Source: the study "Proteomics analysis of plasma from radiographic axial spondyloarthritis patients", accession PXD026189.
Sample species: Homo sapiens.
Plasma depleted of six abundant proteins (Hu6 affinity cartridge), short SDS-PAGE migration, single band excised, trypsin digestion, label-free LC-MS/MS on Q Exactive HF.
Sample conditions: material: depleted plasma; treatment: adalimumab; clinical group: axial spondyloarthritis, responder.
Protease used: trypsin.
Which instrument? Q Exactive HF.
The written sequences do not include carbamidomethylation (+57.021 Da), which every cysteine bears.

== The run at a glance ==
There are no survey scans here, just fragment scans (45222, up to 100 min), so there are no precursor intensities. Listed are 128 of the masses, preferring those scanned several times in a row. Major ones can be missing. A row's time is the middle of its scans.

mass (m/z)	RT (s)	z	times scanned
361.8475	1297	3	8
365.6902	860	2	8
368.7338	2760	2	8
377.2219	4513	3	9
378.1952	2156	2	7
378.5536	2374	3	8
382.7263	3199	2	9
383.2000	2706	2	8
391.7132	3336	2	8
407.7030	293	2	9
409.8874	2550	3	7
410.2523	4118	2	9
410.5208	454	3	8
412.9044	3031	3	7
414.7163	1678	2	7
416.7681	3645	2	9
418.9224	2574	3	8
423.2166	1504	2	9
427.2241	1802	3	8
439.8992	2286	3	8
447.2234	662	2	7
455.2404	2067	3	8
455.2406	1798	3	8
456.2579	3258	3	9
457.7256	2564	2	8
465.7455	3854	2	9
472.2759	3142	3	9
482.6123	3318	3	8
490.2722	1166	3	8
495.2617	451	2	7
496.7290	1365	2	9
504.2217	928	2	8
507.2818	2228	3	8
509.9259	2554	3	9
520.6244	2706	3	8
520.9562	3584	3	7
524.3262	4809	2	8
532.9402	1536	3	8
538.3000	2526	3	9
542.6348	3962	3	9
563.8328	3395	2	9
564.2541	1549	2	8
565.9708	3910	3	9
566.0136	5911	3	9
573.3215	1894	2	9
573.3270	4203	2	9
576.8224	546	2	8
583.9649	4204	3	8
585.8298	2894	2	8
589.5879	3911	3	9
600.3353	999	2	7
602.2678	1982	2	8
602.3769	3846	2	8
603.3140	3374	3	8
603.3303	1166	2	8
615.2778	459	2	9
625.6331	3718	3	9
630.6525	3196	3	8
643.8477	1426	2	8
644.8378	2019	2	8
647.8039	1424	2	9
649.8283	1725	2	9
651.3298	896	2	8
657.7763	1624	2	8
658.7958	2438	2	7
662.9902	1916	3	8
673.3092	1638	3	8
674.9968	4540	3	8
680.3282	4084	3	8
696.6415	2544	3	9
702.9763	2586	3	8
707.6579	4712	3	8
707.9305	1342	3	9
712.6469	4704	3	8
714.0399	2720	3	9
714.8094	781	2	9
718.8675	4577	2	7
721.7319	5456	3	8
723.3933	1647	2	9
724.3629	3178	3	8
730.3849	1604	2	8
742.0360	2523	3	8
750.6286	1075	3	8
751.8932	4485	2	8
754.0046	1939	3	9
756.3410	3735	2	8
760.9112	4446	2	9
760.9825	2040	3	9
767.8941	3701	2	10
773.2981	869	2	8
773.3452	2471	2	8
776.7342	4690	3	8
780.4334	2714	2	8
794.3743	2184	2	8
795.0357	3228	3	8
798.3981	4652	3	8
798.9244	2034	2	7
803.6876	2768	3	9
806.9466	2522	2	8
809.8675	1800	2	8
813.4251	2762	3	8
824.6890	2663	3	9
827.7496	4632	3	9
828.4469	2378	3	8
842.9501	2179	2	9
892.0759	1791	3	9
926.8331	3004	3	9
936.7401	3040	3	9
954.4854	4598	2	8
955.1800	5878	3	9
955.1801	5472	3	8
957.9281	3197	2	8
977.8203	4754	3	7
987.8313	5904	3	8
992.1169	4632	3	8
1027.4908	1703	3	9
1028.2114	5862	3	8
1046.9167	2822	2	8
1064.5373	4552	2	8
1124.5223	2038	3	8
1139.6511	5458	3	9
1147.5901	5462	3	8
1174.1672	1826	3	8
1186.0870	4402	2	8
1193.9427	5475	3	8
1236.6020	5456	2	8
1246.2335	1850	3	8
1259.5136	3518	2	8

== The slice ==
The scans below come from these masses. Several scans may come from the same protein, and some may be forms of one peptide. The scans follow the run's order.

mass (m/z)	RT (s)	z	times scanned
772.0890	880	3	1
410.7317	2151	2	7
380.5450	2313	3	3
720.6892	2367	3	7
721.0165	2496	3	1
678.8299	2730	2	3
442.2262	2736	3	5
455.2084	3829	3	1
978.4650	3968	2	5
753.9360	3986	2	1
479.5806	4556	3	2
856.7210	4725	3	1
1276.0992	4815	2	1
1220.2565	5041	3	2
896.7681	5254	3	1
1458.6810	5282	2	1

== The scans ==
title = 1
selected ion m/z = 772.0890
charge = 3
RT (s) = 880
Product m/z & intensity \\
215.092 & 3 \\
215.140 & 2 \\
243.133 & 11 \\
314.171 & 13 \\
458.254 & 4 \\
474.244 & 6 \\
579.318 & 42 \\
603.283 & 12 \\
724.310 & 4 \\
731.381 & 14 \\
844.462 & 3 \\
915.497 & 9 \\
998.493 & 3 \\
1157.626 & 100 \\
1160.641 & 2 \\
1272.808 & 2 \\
ID: no peptide assigned

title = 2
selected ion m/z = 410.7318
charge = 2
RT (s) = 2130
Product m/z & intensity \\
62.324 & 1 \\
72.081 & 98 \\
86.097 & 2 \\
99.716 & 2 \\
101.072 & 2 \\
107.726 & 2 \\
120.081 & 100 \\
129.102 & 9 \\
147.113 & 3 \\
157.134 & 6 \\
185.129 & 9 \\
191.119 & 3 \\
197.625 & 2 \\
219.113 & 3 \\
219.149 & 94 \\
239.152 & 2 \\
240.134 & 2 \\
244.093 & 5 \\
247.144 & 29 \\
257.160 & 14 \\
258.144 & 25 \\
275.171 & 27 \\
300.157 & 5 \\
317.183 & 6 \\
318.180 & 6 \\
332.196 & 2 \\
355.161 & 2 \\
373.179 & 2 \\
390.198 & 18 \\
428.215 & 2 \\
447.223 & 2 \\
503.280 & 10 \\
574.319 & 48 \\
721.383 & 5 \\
ID: VFALDQK, 0.99
From: Complement C4-B (C4B, P0C0L5) (or a close relative)
Fragment annotation:
72.081: immonium V
86.097: immonium L/I
101.072: immonium Q
120.081: immonium F
129.102: y1-H2O
147.113: y1
157.134: internal AL-CO
185.129: internal AL
191.119: internal FA-CO
219.113: internal FA
219.149: a2
244.093: internal DQ
247.144: b2
257.160: y2-H2O
258.144: y2-NH3
275.171: y2
300.157: internal ALD
318.180: b3
332.196: internal FAL
390.198: y3
428.215: internal ALDQ
447.223: internal FALD
503.280: y4
574.319: y5
721.383: y6

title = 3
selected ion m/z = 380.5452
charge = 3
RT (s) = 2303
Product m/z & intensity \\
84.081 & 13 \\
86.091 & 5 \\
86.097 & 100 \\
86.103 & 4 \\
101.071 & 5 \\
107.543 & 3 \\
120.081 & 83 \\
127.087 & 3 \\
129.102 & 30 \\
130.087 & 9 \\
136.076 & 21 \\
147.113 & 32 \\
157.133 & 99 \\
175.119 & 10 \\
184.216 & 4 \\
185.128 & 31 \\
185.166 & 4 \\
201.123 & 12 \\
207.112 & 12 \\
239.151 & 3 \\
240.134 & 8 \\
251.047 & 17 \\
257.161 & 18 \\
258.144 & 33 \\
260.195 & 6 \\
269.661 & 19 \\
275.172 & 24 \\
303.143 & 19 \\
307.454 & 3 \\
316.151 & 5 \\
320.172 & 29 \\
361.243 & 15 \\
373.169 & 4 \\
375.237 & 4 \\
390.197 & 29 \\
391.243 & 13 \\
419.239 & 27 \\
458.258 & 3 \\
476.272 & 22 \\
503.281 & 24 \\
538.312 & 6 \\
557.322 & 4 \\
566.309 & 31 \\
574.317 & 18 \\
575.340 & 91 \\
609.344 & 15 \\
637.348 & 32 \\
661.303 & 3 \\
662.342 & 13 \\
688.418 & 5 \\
Compared with scan 2, the neutral mass is about 319.16 Da heavier. Recurring here: scan 2's y1, y2, y3, y4 and y5. Shifted by that mass: scan 2's b2 to 566.309 (b4 here), b3 to 637.348 (b5 here).
ID: YRVFALDQK, 0.99
From: Complement C4-B (C4B, P0C0L5) (or a close relative)
Fragment annotation:
84.081: immonium K-NH3
86.097: immonium L/I
101.071: immonium Q
120.081: immonium F
129.102: y1-H2O
130.087: y1-NH3
136.076: immonium Y
147.113: y1
157.133: internal AL-CO
185.128: internal AL
257.161: y2-H2O
258.144: y2-NH3
275.172: y2
303.143: b2-NH3
320.172: b2
373.169: y3-NH3
390.197: y3
391.243: a3
419.239: b3
503.281: y4
538.312: a4
566.309: b4
574.317: y5
637.348: b5

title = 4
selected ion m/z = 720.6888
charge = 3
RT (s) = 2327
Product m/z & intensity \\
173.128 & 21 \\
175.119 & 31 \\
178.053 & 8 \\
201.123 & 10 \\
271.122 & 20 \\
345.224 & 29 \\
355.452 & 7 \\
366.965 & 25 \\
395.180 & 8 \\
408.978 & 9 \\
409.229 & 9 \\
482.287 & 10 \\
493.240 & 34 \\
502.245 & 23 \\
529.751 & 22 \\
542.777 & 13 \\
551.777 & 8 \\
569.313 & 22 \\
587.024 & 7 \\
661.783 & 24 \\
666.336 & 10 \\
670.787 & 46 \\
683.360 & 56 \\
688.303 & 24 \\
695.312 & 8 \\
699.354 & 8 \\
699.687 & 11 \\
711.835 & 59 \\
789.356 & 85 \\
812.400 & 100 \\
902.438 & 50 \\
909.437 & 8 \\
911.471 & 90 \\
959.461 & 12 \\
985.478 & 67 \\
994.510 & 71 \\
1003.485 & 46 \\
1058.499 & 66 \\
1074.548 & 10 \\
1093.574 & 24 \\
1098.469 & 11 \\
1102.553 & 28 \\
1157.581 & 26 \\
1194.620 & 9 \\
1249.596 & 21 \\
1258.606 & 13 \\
ID: MRPSTDTITVM[+15.9949]VENSHGLR, 0.99
From: Complement C4-B (C4B, P0C0L5) (or a close relative)
Fragment annotation:
173.128: internal TV-CO
175.119: y1
201.123: internal TV
271.122: b2-NH3
345.224: y3
395.180: b7++
482.287: y4
493.240: b9-H2O++
502.245: b9++
529.751: y9++
542.777: b10-H2O++
551.777: b10++
569.313: y5
666.336: y6-NH3
683.360: y6
688.303: b6
699.354: precursor-CH4SO+++
699.687: precursor-CH4SO+++ 13C
789.356: b7
812.400: y7
902.438: b8
911.471: y8
985.478: b9-H2O
994.510: y9-CH4SO
1003.485: b9
1058.499: y9
1093.574: y10-CH4SO
1102.553: b10
1157.581: y10
1194.620: y11-CH4SO
1249.596: b11
1258.606: y11

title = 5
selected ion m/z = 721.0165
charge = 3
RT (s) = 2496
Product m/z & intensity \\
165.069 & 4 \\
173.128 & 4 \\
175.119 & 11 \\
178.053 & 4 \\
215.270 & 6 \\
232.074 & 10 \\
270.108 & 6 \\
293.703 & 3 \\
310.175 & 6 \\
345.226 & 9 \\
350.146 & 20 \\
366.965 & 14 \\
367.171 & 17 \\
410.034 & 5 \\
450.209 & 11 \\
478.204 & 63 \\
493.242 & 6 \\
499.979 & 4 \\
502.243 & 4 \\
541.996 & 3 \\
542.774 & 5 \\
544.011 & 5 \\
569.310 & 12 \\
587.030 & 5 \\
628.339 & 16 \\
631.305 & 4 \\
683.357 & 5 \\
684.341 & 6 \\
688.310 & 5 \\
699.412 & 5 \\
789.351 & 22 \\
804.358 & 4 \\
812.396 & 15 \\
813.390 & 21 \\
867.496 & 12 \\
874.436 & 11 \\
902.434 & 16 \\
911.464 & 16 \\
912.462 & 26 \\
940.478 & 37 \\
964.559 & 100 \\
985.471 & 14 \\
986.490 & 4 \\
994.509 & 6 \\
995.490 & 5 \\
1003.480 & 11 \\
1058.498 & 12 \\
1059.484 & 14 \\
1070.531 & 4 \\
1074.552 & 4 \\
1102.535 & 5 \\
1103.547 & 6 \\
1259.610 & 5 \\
Relative to scan 4, this peptide measures about 0.98 Da heavier. Recurring here: that scan's b7, b8, b9, b9++, b10, y1, y3 and y5. Moved by the same mass: that scan's y6 to 684.341, y7 to 813.390, y8 to 912.462, y9 to 1059.484, y11 to 1259.610.
ID: MRPSTDTITVM[+15.9949]VEN[+0.9840]SHGLR, 0.90
From: Complement C4-B (C4B, P0C0L5) (or a close relative)
Fragment annotation:
175.119: y1
345.226: y3
493.242: b9-H2O++
502.243: b9++
542.774: b10-H2O++
569.310: y5
684.341: y6
688.310: b6
789.351: b7
813.390: y7
874.436: a8
902.434: b8
912.462: y8
985.471: b9-H2O
995.490: y9-CH4SO
1003.480: b9
1059.484: y9
1074.552: a10
1102.535: b10
1103.547: b10 13C
1259.610: y11

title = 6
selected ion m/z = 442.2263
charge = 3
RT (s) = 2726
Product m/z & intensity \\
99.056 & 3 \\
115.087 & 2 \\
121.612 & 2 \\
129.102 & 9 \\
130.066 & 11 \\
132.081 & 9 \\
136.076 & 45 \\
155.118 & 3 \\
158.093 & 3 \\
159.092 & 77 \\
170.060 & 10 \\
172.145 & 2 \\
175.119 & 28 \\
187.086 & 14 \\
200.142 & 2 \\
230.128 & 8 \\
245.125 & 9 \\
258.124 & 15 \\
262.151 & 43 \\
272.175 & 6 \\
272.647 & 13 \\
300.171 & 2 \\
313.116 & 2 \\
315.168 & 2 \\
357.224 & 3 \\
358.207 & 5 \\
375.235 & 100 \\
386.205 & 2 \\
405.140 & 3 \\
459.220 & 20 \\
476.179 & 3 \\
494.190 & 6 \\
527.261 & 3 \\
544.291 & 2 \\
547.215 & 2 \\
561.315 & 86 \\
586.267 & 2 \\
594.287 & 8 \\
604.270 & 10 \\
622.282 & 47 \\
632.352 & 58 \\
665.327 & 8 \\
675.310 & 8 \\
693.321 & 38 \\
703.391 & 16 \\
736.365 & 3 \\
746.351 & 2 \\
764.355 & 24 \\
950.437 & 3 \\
ID: KADGSYAAWLSR, 0.99
From: Complement C4-B (C4B, P0C0L5) (or a close relative)
Fragment annotation:
136.076: immonium Y
158.093: y1-NH3
159.092: immonium W
172.145: a2
175.119: y1
200.142: b2
230.128: internal AW-CO
245.125: y2-NH3
258.124: internal AW
262.151: y2
272.175: internal WL-CO
272.647: y4-NH3++
300.171: internal WL
315.168: b3
357.224: y3-H2O
358.207: y3-NH3
375.235: y3
459.220: b5
544.291: y4-NH3
561.315: y4
594.287: a6
604.270: b6-H2O
622.282: b6
632.352: y5
665.327: a7
675.310: b7-H2O
693.321: b7
703.391: y6
736.365: a8
746.351: b8-H2O
764.355: b8
950.437: b9

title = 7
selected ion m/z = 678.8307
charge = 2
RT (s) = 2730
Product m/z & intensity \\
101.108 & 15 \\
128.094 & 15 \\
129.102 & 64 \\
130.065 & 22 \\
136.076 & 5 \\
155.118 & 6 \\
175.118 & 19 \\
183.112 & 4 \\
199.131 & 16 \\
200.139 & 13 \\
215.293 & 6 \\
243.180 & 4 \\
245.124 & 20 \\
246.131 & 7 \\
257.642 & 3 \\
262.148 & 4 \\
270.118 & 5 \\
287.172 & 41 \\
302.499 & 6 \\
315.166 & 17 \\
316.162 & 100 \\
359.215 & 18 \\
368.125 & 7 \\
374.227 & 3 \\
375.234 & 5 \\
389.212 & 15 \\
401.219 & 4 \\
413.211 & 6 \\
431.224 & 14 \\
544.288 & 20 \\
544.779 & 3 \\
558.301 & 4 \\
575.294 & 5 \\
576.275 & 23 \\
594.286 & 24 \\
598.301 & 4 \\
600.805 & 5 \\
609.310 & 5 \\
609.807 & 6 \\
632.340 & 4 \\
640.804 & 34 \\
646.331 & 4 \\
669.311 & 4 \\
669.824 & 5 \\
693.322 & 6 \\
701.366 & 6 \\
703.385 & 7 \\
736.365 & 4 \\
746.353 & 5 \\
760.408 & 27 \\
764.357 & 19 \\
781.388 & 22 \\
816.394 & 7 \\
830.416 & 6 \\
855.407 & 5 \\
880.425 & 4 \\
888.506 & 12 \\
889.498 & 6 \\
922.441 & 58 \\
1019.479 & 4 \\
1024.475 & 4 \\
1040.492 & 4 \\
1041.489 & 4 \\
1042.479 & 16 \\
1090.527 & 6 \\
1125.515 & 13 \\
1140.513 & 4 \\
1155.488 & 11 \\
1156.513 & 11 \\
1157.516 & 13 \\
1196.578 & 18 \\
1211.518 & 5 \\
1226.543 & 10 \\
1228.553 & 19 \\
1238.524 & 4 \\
Compared with scan 6, the neutral mass is about 31.99 Da heavier. Recurring here: scan 6's b2, b3, b7, b8, y1, y2 and y3.
ID: KADGSYAAW[+31.9898]LSR, 0.90
From: Complement C4-B (C4B, P0C0L5) (or a close relative)
Fragment annotation:
101.108: a1
136.076: immonium Y
175.118: y1
183.112: b2-NH3
200.139: b2
245.124: y2-NH3
262.148: y2
287.172: a3
315.166: b3
375.234: y3
575.294: y4-H2O
576.275: y4-NH3
646.331: y5-H2O
669.824: precursor-H2O++
693.322: b7
746.353: b8-H2O
764.357: b8
880.425: y7-H2O
1024.475: y9-H2O
1042.479: y9
1157.516: y10
1211.518: y11-NH3
1228.553: y11

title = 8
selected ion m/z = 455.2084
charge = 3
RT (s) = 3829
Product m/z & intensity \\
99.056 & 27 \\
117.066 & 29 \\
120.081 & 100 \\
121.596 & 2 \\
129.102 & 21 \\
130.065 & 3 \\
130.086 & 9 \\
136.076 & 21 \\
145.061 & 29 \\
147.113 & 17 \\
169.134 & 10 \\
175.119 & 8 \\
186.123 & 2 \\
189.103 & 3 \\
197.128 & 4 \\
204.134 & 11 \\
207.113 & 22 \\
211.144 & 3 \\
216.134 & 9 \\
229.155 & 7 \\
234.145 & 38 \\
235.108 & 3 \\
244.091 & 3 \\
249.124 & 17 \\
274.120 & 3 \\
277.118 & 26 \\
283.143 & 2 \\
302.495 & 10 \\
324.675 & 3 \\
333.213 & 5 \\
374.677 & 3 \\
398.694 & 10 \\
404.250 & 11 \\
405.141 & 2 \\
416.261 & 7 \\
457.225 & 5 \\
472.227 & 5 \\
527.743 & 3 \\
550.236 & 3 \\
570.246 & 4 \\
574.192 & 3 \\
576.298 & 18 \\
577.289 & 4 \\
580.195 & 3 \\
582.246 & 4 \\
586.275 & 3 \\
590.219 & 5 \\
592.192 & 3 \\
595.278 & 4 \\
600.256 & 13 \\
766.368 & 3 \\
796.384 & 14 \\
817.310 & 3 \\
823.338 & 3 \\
ID: GSFEFPVGDAVSK, carrying an aluminium ion in place of three protons (+23.958 Da) at an undetermined site, 0.90
From: Complement C4-B (C4B, P0C0L5) (or a close relative)
Fragment annotation:
117.066: a2
120.081: immonium F
129.102: y1-H2O
130.086: y1-NH3
145.061: b2
147.113: y1
169.134: internal PV-CO
197.128: internal PV
207.113: internal SF-CO
216.134: y2-H2O
234.145: y2
235.108: internal SF
249.124: internal FE-CO
274.120: b3-H2O
277.118: internal FE
333.213: y3
398.694: y8++
404.250: y4
472.227: y9++
527.743: y10-H2O++
582.246: y6-H2O
600.256: y6
796.384: y8

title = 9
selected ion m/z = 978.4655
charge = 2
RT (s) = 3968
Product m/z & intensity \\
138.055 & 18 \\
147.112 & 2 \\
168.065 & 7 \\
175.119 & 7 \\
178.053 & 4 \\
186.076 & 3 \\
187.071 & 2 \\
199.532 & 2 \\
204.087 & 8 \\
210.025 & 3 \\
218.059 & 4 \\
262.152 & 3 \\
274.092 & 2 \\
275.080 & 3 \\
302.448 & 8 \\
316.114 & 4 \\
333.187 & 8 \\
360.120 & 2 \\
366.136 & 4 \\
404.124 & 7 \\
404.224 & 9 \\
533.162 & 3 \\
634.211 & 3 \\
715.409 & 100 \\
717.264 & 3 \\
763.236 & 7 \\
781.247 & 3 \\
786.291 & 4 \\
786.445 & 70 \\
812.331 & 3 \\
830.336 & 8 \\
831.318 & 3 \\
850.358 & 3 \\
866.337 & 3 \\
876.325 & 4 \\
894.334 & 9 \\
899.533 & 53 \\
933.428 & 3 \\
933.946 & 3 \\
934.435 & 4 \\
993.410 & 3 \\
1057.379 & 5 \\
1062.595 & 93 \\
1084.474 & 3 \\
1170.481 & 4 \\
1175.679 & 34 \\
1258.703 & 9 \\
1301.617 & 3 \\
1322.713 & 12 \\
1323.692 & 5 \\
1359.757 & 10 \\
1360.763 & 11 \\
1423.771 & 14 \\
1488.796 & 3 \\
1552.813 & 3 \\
ID: GCGEQ[+0.9840]TM[+15.9949]IYLAPTLAASR, 0.99
From: Complement C4-B (C4B, P0C0L5) (or a close relative)
Fragment annotation:
175.119: y1
187.071: internal GE
218.059: b2
262.152: y2
275.080: b3
316.114: internal GEQ[+0.9840]
333.187: y3
404.124: b4
404.224: y4
533.162: b5
634.211: b6
715.409: y7
763.236: b7-H2O
781.247: b7
786.445: y8
830.336: b8-CH4SO
866.337: a8
876.325: b8-H2O
894.334: b8
899.533: y9
1062.595: y10
1170.481: b10
1175.679: y11
1322.713: y12
1359.757: y13-CH4SO
1360.763: y13-CH4SO 13C
1423.771: y13
1488.796: y14-CH4SO
1552.813: y14

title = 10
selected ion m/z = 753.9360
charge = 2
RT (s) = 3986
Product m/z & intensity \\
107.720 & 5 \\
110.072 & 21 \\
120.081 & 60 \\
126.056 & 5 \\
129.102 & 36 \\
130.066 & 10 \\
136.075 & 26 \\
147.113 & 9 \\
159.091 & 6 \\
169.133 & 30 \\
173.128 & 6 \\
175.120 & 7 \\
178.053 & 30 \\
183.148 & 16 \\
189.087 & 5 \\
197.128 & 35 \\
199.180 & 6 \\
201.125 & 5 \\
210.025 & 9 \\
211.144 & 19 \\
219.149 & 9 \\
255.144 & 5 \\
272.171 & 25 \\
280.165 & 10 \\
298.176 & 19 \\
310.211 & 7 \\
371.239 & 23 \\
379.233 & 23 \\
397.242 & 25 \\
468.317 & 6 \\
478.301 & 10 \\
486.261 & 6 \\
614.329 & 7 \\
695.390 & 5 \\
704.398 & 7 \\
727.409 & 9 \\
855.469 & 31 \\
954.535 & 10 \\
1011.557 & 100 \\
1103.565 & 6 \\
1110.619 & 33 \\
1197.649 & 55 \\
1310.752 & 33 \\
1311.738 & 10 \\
ID: VPLSVGVQLQDVPR, 0.99
From: Complement C4-B (C4B, P0C0L5) (or a close relative)
Fragment annotation:
169.133: a2
173.128: internal LS-CO
175.120: y1
183.148: internal PL-CO
197.128: b2
201.125: internal LS
211.144: internal PL
255.144: y2-NH3
272.171: y2
280.165: internal PLS-H2O
298.176: internal PLS
310.211: b3
371.239: y3
379.233: b4-H2O
397.242: b4
478.301: b5-H2O
486.261: y4
614.329: y5
695.390: y13-H2O++
704.398: y13++
727.409: y6
855.469: y7
954.535: y8
1011.557: y9
1110.619: y10
1197.649: y11
1310.752: y12

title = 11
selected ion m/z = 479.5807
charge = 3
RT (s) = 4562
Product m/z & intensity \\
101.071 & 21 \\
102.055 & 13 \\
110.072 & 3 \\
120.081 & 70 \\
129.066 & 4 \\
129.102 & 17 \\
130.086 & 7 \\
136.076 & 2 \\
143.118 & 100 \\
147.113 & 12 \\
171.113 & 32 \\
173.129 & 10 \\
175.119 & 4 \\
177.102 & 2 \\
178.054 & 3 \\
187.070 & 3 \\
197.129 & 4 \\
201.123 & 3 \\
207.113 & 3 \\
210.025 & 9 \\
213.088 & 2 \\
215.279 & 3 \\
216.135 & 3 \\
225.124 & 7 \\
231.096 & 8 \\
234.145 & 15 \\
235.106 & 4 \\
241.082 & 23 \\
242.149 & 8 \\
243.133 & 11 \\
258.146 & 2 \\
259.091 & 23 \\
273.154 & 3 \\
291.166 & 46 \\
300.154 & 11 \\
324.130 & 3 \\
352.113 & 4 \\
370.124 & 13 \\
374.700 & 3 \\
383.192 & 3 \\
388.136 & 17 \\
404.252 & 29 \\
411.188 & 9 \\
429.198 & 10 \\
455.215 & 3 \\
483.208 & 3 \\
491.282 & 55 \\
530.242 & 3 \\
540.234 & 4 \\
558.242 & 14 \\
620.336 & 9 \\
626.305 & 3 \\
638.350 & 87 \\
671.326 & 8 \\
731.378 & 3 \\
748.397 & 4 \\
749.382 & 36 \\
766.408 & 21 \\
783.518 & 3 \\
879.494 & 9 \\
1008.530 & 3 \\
ID: GLEEELQFSLGSK, 0.99
From: Complement C4-B (C4B, P0C0L5) (or a close relative)
Fragment annotation:
101.071: immonium Q
102.055: immonium E
120.081: immonium F
129.102: y1-H2O
130.086: y1-NH3
143.118: a2
147.113: y1
171.113: b2
173.129: internal SL-CO
201.123: internal SL
207.113: internal FS-CO
216.135: y2-H2O
225.124: internal LE-H2O
231.096: internal EE-CO
234.145: y2
235.106: internal FS
241.082: internal EE-H2O
242.149: internal LQ
243.133: internal LE
258.146: internal SLG
259.091: internal EE
273.154: y3-H2O
291.166: y3
300.154: b3
370.124: internal EEE-H2O
374.700: y7-H2O++
388.136: internal EEE
404.252: y4
411.188: b4-H2O
429.198: b4
491.282: y5
530.242: a5
540.234: b5-H2O
558.242: b5
620.336: y6-H2O
638.350: y6
671.326: b6
748.397: y7-H2O
749.382: y7-NH3
766.408: y7
879.494: y8
1008.530: y9

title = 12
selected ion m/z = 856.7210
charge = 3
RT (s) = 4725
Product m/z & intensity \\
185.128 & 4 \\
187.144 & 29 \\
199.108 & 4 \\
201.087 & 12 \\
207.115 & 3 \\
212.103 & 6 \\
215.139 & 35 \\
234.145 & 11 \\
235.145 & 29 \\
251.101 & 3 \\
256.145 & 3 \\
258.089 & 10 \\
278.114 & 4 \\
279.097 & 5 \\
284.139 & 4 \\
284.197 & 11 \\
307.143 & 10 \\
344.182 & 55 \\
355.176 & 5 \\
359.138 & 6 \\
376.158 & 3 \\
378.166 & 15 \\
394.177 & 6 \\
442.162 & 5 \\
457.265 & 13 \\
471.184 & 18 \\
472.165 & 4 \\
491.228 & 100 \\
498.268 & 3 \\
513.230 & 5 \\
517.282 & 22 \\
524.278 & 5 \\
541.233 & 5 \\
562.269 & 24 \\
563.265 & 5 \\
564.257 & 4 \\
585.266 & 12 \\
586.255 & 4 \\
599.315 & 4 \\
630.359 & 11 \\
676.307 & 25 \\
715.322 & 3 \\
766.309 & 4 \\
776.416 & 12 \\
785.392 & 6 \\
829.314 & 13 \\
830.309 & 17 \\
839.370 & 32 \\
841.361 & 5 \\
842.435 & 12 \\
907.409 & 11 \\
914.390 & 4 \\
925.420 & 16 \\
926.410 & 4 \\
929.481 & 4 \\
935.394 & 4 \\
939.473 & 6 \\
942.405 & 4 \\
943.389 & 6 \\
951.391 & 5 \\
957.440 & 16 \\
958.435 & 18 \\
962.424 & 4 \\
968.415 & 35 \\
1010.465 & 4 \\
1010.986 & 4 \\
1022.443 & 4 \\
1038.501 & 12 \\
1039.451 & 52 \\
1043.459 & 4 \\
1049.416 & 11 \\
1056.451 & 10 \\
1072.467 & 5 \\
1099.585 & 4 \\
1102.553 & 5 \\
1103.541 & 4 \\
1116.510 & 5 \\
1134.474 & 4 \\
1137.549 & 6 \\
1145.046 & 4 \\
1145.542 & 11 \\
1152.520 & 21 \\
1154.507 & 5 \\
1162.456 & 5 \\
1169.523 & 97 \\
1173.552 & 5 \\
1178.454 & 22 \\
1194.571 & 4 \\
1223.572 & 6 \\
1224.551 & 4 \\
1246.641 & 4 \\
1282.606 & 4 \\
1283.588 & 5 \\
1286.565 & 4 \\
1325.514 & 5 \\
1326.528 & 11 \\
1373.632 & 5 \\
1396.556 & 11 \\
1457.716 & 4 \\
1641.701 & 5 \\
ID: TLEIP[+15.9949]GNSDPN[+0.9840]MIPDGDFNSYVR, 0.60; alternatively TLEIPGNSDPN[+0.9840]M[+15.9949]IPDGDFNSYVR, 0.20; alternatively TLEIPGN[+0.9840]SDPNM[+15.9949]IPDGDFNSYVR, 0.10
The site of the modification is ambiguous.
From: Complement C4-B (C4B, P0C0L5) (or a close relative)
Fragment annotation for the leading candidate:
187.144: a2
215.139: b2
344.182: b3
457.265: b4
524.278: y4
585.266: y10++
785.392: y6
914.390: y16++
925.420: b9-H2O
926.410: b9-NH3
957.440: y8
958.435: y8 13C
1056.451: y19++
1072.467: y9
1169.523: y10
1282.606: y11
1286.565: b12

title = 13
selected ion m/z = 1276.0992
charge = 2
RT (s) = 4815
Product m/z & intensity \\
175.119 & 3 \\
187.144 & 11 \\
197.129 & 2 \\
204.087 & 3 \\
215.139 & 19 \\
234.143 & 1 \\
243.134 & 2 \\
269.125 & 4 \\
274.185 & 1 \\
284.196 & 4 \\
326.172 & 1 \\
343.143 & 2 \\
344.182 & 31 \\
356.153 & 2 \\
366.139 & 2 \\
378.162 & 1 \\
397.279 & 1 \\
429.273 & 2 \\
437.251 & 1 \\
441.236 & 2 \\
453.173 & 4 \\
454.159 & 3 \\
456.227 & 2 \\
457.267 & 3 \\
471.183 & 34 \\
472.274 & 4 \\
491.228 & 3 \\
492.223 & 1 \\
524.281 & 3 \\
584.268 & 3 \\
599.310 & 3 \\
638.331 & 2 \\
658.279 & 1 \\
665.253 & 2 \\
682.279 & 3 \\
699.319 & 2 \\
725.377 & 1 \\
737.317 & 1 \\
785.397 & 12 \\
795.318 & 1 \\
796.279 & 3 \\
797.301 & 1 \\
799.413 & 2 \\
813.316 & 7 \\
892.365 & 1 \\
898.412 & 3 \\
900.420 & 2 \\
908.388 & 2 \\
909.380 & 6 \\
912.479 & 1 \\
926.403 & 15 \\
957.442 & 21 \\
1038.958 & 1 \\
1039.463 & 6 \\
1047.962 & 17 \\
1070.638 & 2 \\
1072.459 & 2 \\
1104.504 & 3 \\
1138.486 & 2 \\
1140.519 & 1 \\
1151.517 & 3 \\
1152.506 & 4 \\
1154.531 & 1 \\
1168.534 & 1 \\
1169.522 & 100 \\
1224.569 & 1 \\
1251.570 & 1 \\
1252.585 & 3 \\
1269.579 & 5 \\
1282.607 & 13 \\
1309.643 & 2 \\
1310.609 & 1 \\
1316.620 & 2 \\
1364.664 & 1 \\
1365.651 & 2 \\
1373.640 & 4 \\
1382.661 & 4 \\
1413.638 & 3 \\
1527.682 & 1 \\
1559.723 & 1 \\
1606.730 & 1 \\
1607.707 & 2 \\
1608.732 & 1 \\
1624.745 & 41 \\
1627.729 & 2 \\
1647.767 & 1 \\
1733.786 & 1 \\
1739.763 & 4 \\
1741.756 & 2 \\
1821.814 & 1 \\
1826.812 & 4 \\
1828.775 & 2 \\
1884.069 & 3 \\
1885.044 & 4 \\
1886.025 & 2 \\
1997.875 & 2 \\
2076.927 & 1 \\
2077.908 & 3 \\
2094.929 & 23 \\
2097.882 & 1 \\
ID: TLEIPGNSDPNMIPDGDFNSYVR, 0.90
From: Complement C4-B (C4B, P0C0L5) (or a close relative)
Fragment annotation:
175.119: y1
187.144: a2
197.129: b2-H2O
215.139: b2
243.134: internal LE
269.125: internal PGN
274.185: y2
326.172: b3-H2O
343.143: internal PNM
344.182: b3
356.153: internal PGNS
429.273: a4
437.251: y3
456.227: internal PNMI
457.267: b4
471.183: internal PGNSD
524.281: y4
638.331: y5
725.377: b7
785.397: y6
900.420: y7
957.442: y8
1038.958: y19-H2O++
1039.463: y19-NH3++
1047.962: y19++
1072.459: y9
1104.504: y20++
1151.517: y10-H2O
1152.506: y10-NH3
1169.522: y10
1251.570: b12-H2O
1269.579: b12
1282.607: y11
1364.664: b13-H2O
1365.651: b13-NH3
1382.661: b13
1413.638: y12
1527.682: y13
1606.730: y14-H2O
1607.707: y14-NH3
1624.745: y14
1739.763: y15
1826.812: y16
1997.875: y18
2076.927: y19-H2O
2077.908: y19-NH3
2094.929: y19
2097.882: b20-NH3

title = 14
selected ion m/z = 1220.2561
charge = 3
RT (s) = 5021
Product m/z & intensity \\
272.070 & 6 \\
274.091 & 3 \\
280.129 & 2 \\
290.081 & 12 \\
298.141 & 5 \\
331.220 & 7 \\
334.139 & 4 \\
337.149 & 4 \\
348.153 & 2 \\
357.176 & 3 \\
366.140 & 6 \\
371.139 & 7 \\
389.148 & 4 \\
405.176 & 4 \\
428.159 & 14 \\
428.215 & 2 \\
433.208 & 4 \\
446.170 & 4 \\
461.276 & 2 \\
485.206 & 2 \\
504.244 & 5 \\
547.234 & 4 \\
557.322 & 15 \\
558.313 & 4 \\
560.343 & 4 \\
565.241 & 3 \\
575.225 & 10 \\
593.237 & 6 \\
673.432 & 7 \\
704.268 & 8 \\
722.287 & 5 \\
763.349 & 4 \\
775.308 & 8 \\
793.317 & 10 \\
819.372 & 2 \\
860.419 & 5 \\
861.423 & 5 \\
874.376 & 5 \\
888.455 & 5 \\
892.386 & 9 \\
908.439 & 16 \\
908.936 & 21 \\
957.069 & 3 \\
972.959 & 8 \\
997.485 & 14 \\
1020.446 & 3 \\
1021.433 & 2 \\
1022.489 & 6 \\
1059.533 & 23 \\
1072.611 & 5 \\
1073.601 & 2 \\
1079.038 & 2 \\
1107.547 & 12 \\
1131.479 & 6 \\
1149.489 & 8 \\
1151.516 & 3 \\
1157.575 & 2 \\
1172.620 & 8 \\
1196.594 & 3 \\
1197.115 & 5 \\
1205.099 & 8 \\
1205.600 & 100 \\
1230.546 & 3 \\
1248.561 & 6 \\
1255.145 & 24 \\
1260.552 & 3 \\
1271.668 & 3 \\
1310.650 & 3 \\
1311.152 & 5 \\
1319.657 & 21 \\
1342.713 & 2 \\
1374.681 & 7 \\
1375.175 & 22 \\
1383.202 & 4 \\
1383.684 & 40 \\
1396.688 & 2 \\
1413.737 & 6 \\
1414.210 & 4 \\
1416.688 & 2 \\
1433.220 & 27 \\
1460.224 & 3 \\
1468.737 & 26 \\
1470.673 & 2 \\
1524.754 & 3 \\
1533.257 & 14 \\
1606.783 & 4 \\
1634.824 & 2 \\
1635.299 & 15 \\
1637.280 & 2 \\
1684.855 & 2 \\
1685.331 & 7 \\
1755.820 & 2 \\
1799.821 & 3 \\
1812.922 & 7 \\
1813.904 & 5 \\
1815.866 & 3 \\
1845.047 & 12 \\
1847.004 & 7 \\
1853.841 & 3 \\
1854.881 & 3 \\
ID: ECVGFEAVQEVPVGLVQ[+0.9840]PASATLYDYYNPERR via the M+1 peak, 0.90
From: Complement C4-B (C4B, P0C0L5) (or a close relative)
Fragment annotation:
272.070: b2-H2O
290.081: b2
298.141: internal Q[+0.9840]PA
331.220: y2
334.139: internal GFE
348.153: internal FEA
357.176: internal VQE
371.139: b3-H2O
389.148: b3
405.176: internal GFEA
428.159: b4-H2O
428.215: internal EAVQ
433.208: internal VGFE
446.170: b4
557.322: y4
565.241: a5
575.225: b5-H2O
593.237: b5
704.268: b6-H2O
722.287: b6
775.308: b7-H2O
793.317: b7
874.376: b8-H2O
892.386: b8
908.439: y15++
908.936: y15++ 13C
972.959: y16++
997.485: y7
1020.446: b9
1022.489: y17++
1079.038: y18++
1107.547: y19++
1131.479: b10-H2O
1149.489: b10
1196.594: y21-H2O++
1205.600: y21++
1230.546: b11-H2O
1248.561: b11
1255.145: y22++
1310.650: y23-H2O++
1311.152: y23-NH3++
1319.657: y23++
1374.681: y24-H2O++
1375.175: y24-NH3++
1383.684: y24++
1433.220: y25++
1460.224: y26-NH3++
1468.737: y26++
1524.754: y27-NH3++
1533.257: y27++
1606.783: y28++
1635.299: y29++
1684.855: y30++
1815.866: y15

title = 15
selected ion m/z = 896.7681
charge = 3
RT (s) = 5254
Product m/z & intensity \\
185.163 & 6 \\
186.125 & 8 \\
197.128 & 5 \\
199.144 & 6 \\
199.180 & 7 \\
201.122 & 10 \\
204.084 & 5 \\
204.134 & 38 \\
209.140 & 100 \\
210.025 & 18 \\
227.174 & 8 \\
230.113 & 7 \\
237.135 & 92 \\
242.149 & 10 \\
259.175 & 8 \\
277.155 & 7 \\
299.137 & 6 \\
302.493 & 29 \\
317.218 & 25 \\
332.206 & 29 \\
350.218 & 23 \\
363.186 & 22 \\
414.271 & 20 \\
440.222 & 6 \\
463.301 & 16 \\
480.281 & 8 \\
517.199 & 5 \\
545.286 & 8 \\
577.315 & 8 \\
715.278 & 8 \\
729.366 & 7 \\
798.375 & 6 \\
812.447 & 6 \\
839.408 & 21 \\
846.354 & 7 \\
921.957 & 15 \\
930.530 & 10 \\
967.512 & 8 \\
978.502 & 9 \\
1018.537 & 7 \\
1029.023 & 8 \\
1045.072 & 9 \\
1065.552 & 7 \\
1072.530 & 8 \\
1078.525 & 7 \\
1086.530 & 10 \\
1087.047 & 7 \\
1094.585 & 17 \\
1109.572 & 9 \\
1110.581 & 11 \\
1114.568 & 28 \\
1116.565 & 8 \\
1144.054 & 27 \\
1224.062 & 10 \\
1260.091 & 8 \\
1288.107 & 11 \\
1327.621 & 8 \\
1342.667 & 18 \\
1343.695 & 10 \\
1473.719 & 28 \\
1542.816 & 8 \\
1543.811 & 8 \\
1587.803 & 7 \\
ID: LGACN[+0.9840]DTLQQLMEVFKFDTISEK, 0.98
From: Antithrombin-III (SERPINC1, P01008)
Fragment annotation:
242.149: b3
363.186: y3
517.199: b5
577.315: y5
715.278: b7-H2O
839.408: y7
846.354: b8
921.957: y15++
967.512: y8
978.502: y16++
1029.023: y17++
1086.530: y18++
1114.568: y9
1144.054: y19++
1224.062: y20++
1288.107: y22++
1342.667: y11
1473.719: y12

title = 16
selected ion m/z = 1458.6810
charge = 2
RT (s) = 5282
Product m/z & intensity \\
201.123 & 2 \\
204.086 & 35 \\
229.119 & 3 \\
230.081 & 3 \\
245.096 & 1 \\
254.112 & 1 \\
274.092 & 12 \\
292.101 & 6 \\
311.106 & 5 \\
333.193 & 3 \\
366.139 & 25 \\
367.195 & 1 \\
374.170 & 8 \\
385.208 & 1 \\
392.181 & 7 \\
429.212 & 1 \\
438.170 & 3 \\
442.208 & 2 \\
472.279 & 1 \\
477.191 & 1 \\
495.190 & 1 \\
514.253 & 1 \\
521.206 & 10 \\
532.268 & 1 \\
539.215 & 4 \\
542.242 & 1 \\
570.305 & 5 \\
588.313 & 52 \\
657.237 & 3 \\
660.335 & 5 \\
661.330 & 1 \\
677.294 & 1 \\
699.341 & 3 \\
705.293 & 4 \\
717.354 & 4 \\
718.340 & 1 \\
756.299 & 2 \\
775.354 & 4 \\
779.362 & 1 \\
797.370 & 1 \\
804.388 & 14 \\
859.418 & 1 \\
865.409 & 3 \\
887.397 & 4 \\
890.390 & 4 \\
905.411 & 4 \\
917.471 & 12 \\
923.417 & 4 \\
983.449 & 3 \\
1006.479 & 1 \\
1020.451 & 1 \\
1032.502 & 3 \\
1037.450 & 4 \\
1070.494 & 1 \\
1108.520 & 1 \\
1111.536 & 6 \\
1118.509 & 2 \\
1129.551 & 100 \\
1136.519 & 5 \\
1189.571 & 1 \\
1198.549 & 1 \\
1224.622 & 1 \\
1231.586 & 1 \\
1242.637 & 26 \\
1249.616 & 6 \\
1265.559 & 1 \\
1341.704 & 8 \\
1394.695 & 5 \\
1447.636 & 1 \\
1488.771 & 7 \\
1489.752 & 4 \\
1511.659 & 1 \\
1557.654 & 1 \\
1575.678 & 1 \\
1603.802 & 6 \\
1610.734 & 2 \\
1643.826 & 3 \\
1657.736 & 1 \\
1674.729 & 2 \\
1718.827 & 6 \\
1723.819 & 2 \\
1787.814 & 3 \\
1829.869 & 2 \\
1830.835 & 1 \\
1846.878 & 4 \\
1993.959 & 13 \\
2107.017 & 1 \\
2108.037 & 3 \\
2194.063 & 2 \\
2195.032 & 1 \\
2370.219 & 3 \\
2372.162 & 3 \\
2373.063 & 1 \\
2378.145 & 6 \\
ID: EVYM[+15.9949]PSSIFQDDFVIPDISEPGTWK, 0.99
From: Complement C4-B (C4B, P0C0L5) (or a close relative)
Fragment annotation:
201.123: a2
229.119: b2
245.096: internal M[+15.9949]P
311.106: internal YM[+15.9949]
333.193: y2
374.170: b3-H2O
385.208: internal PSSI
392.181: b3
442.208: internal PGTW
495.190: internal YM[+15.9949]PS
521.206: b4-H2O
539.215: b4
542.242: internal PDISE
570.305: y5-H2O
588.313: y5
660.335: internal PSSIFQ
699.341: y6-H2O
705.293: b6-H2O
717.354: y6
804.388: y7
859.418: b8-CH4SO
905.411: b8-H2O
917.471: y8
923.417: b8
1032.502: y9
1070.494: b9
1111.536: y10-H2O
1129.551: y10
1189.571: y21++
1198.549: b10
1224.622: y11-H2O
1242.637: y11
1341.704: y12
1488.771: y13
1511.659: b13-CH4SO
1557.654: b13-H2O
1575.678: b13
1603.802: y14
1610.734: b14-CH4SO
1674.729: b14
1718.827: y15
1723.819: b15-CH4SO
1787.814: b15
1829.869: y16-NH3
1846.878: y16
1993.959: y17
2107.017: y18
2108.037: y18 13C
2194.063: y19
2378.145: y21

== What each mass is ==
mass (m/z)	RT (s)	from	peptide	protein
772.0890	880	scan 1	no label	-
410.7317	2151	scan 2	VFALDQK	C4B (or a close relative)
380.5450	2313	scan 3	YRVFALDQK	C4B (or a close relative)
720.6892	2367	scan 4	MRPSTDTITVM[+15.9949]VENSHGLR	C4B (or a close relative)
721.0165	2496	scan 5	MRPSTDTITVM[+15.9949]VEN[+0.9840]SHGLR	C4B (or a close relative)
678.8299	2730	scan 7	KADGSYAAW[+31.9898]LSR	C4B (or a close relative)
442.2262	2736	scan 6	KADGSYAAWLSR	C4B (or a close relative)
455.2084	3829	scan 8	GSFEFPVGDAVSK plus an aluminium ion in place of three protons (+23.958 Da), site not determined	C4B (or a close relative)
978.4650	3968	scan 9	GCGEQ[+0.9840]TM[+15.9949]IYLAPTLAASR	C4B (or a close relative)
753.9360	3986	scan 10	VPLSVGVQLQDVPR	C4B (or a close relative)
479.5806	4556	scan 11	GLEEELQFSLGSK	C4B (or a close relative)
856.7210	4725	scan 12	TLEIP[+15.9949]GNSDPN[+0.9840]MIPDGDFNSYVR (site uncertain)	C4B (or a close relative)
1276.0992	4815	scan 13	TLEIPGNSDPNMIPDGDFNSYVR	C4B (or a close relative)
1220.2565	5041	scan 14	ECVGFEAVQEVPVGLVQ[+0.9840]PASATLYDYYNPERR via the M+1 peak	C4B (or a close relative)
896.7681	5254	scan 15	LGACN[+0.9840]DTLQQLMEVFKFDTISEK	SERPINC1
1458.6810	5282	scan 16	EVYM[+15.9949]PSSIFQDDFVIPDISEPGTWK	C4B (or a close relative)

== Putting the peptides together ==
- Scans 2, 3, 4, 5, 6, 7, 8, 9, 10, 11, 12, 13, 14 and 16: 11 peptides of Complement C4-B (C4B, P0C0L5). These scans cover residues 35-48, 158-185, 190-214, 917-929, 957-979, 1009-1026, 1061-1072, 1353-1365 and 1534-1565 of its 1744 residues. Each could also come from a close relative.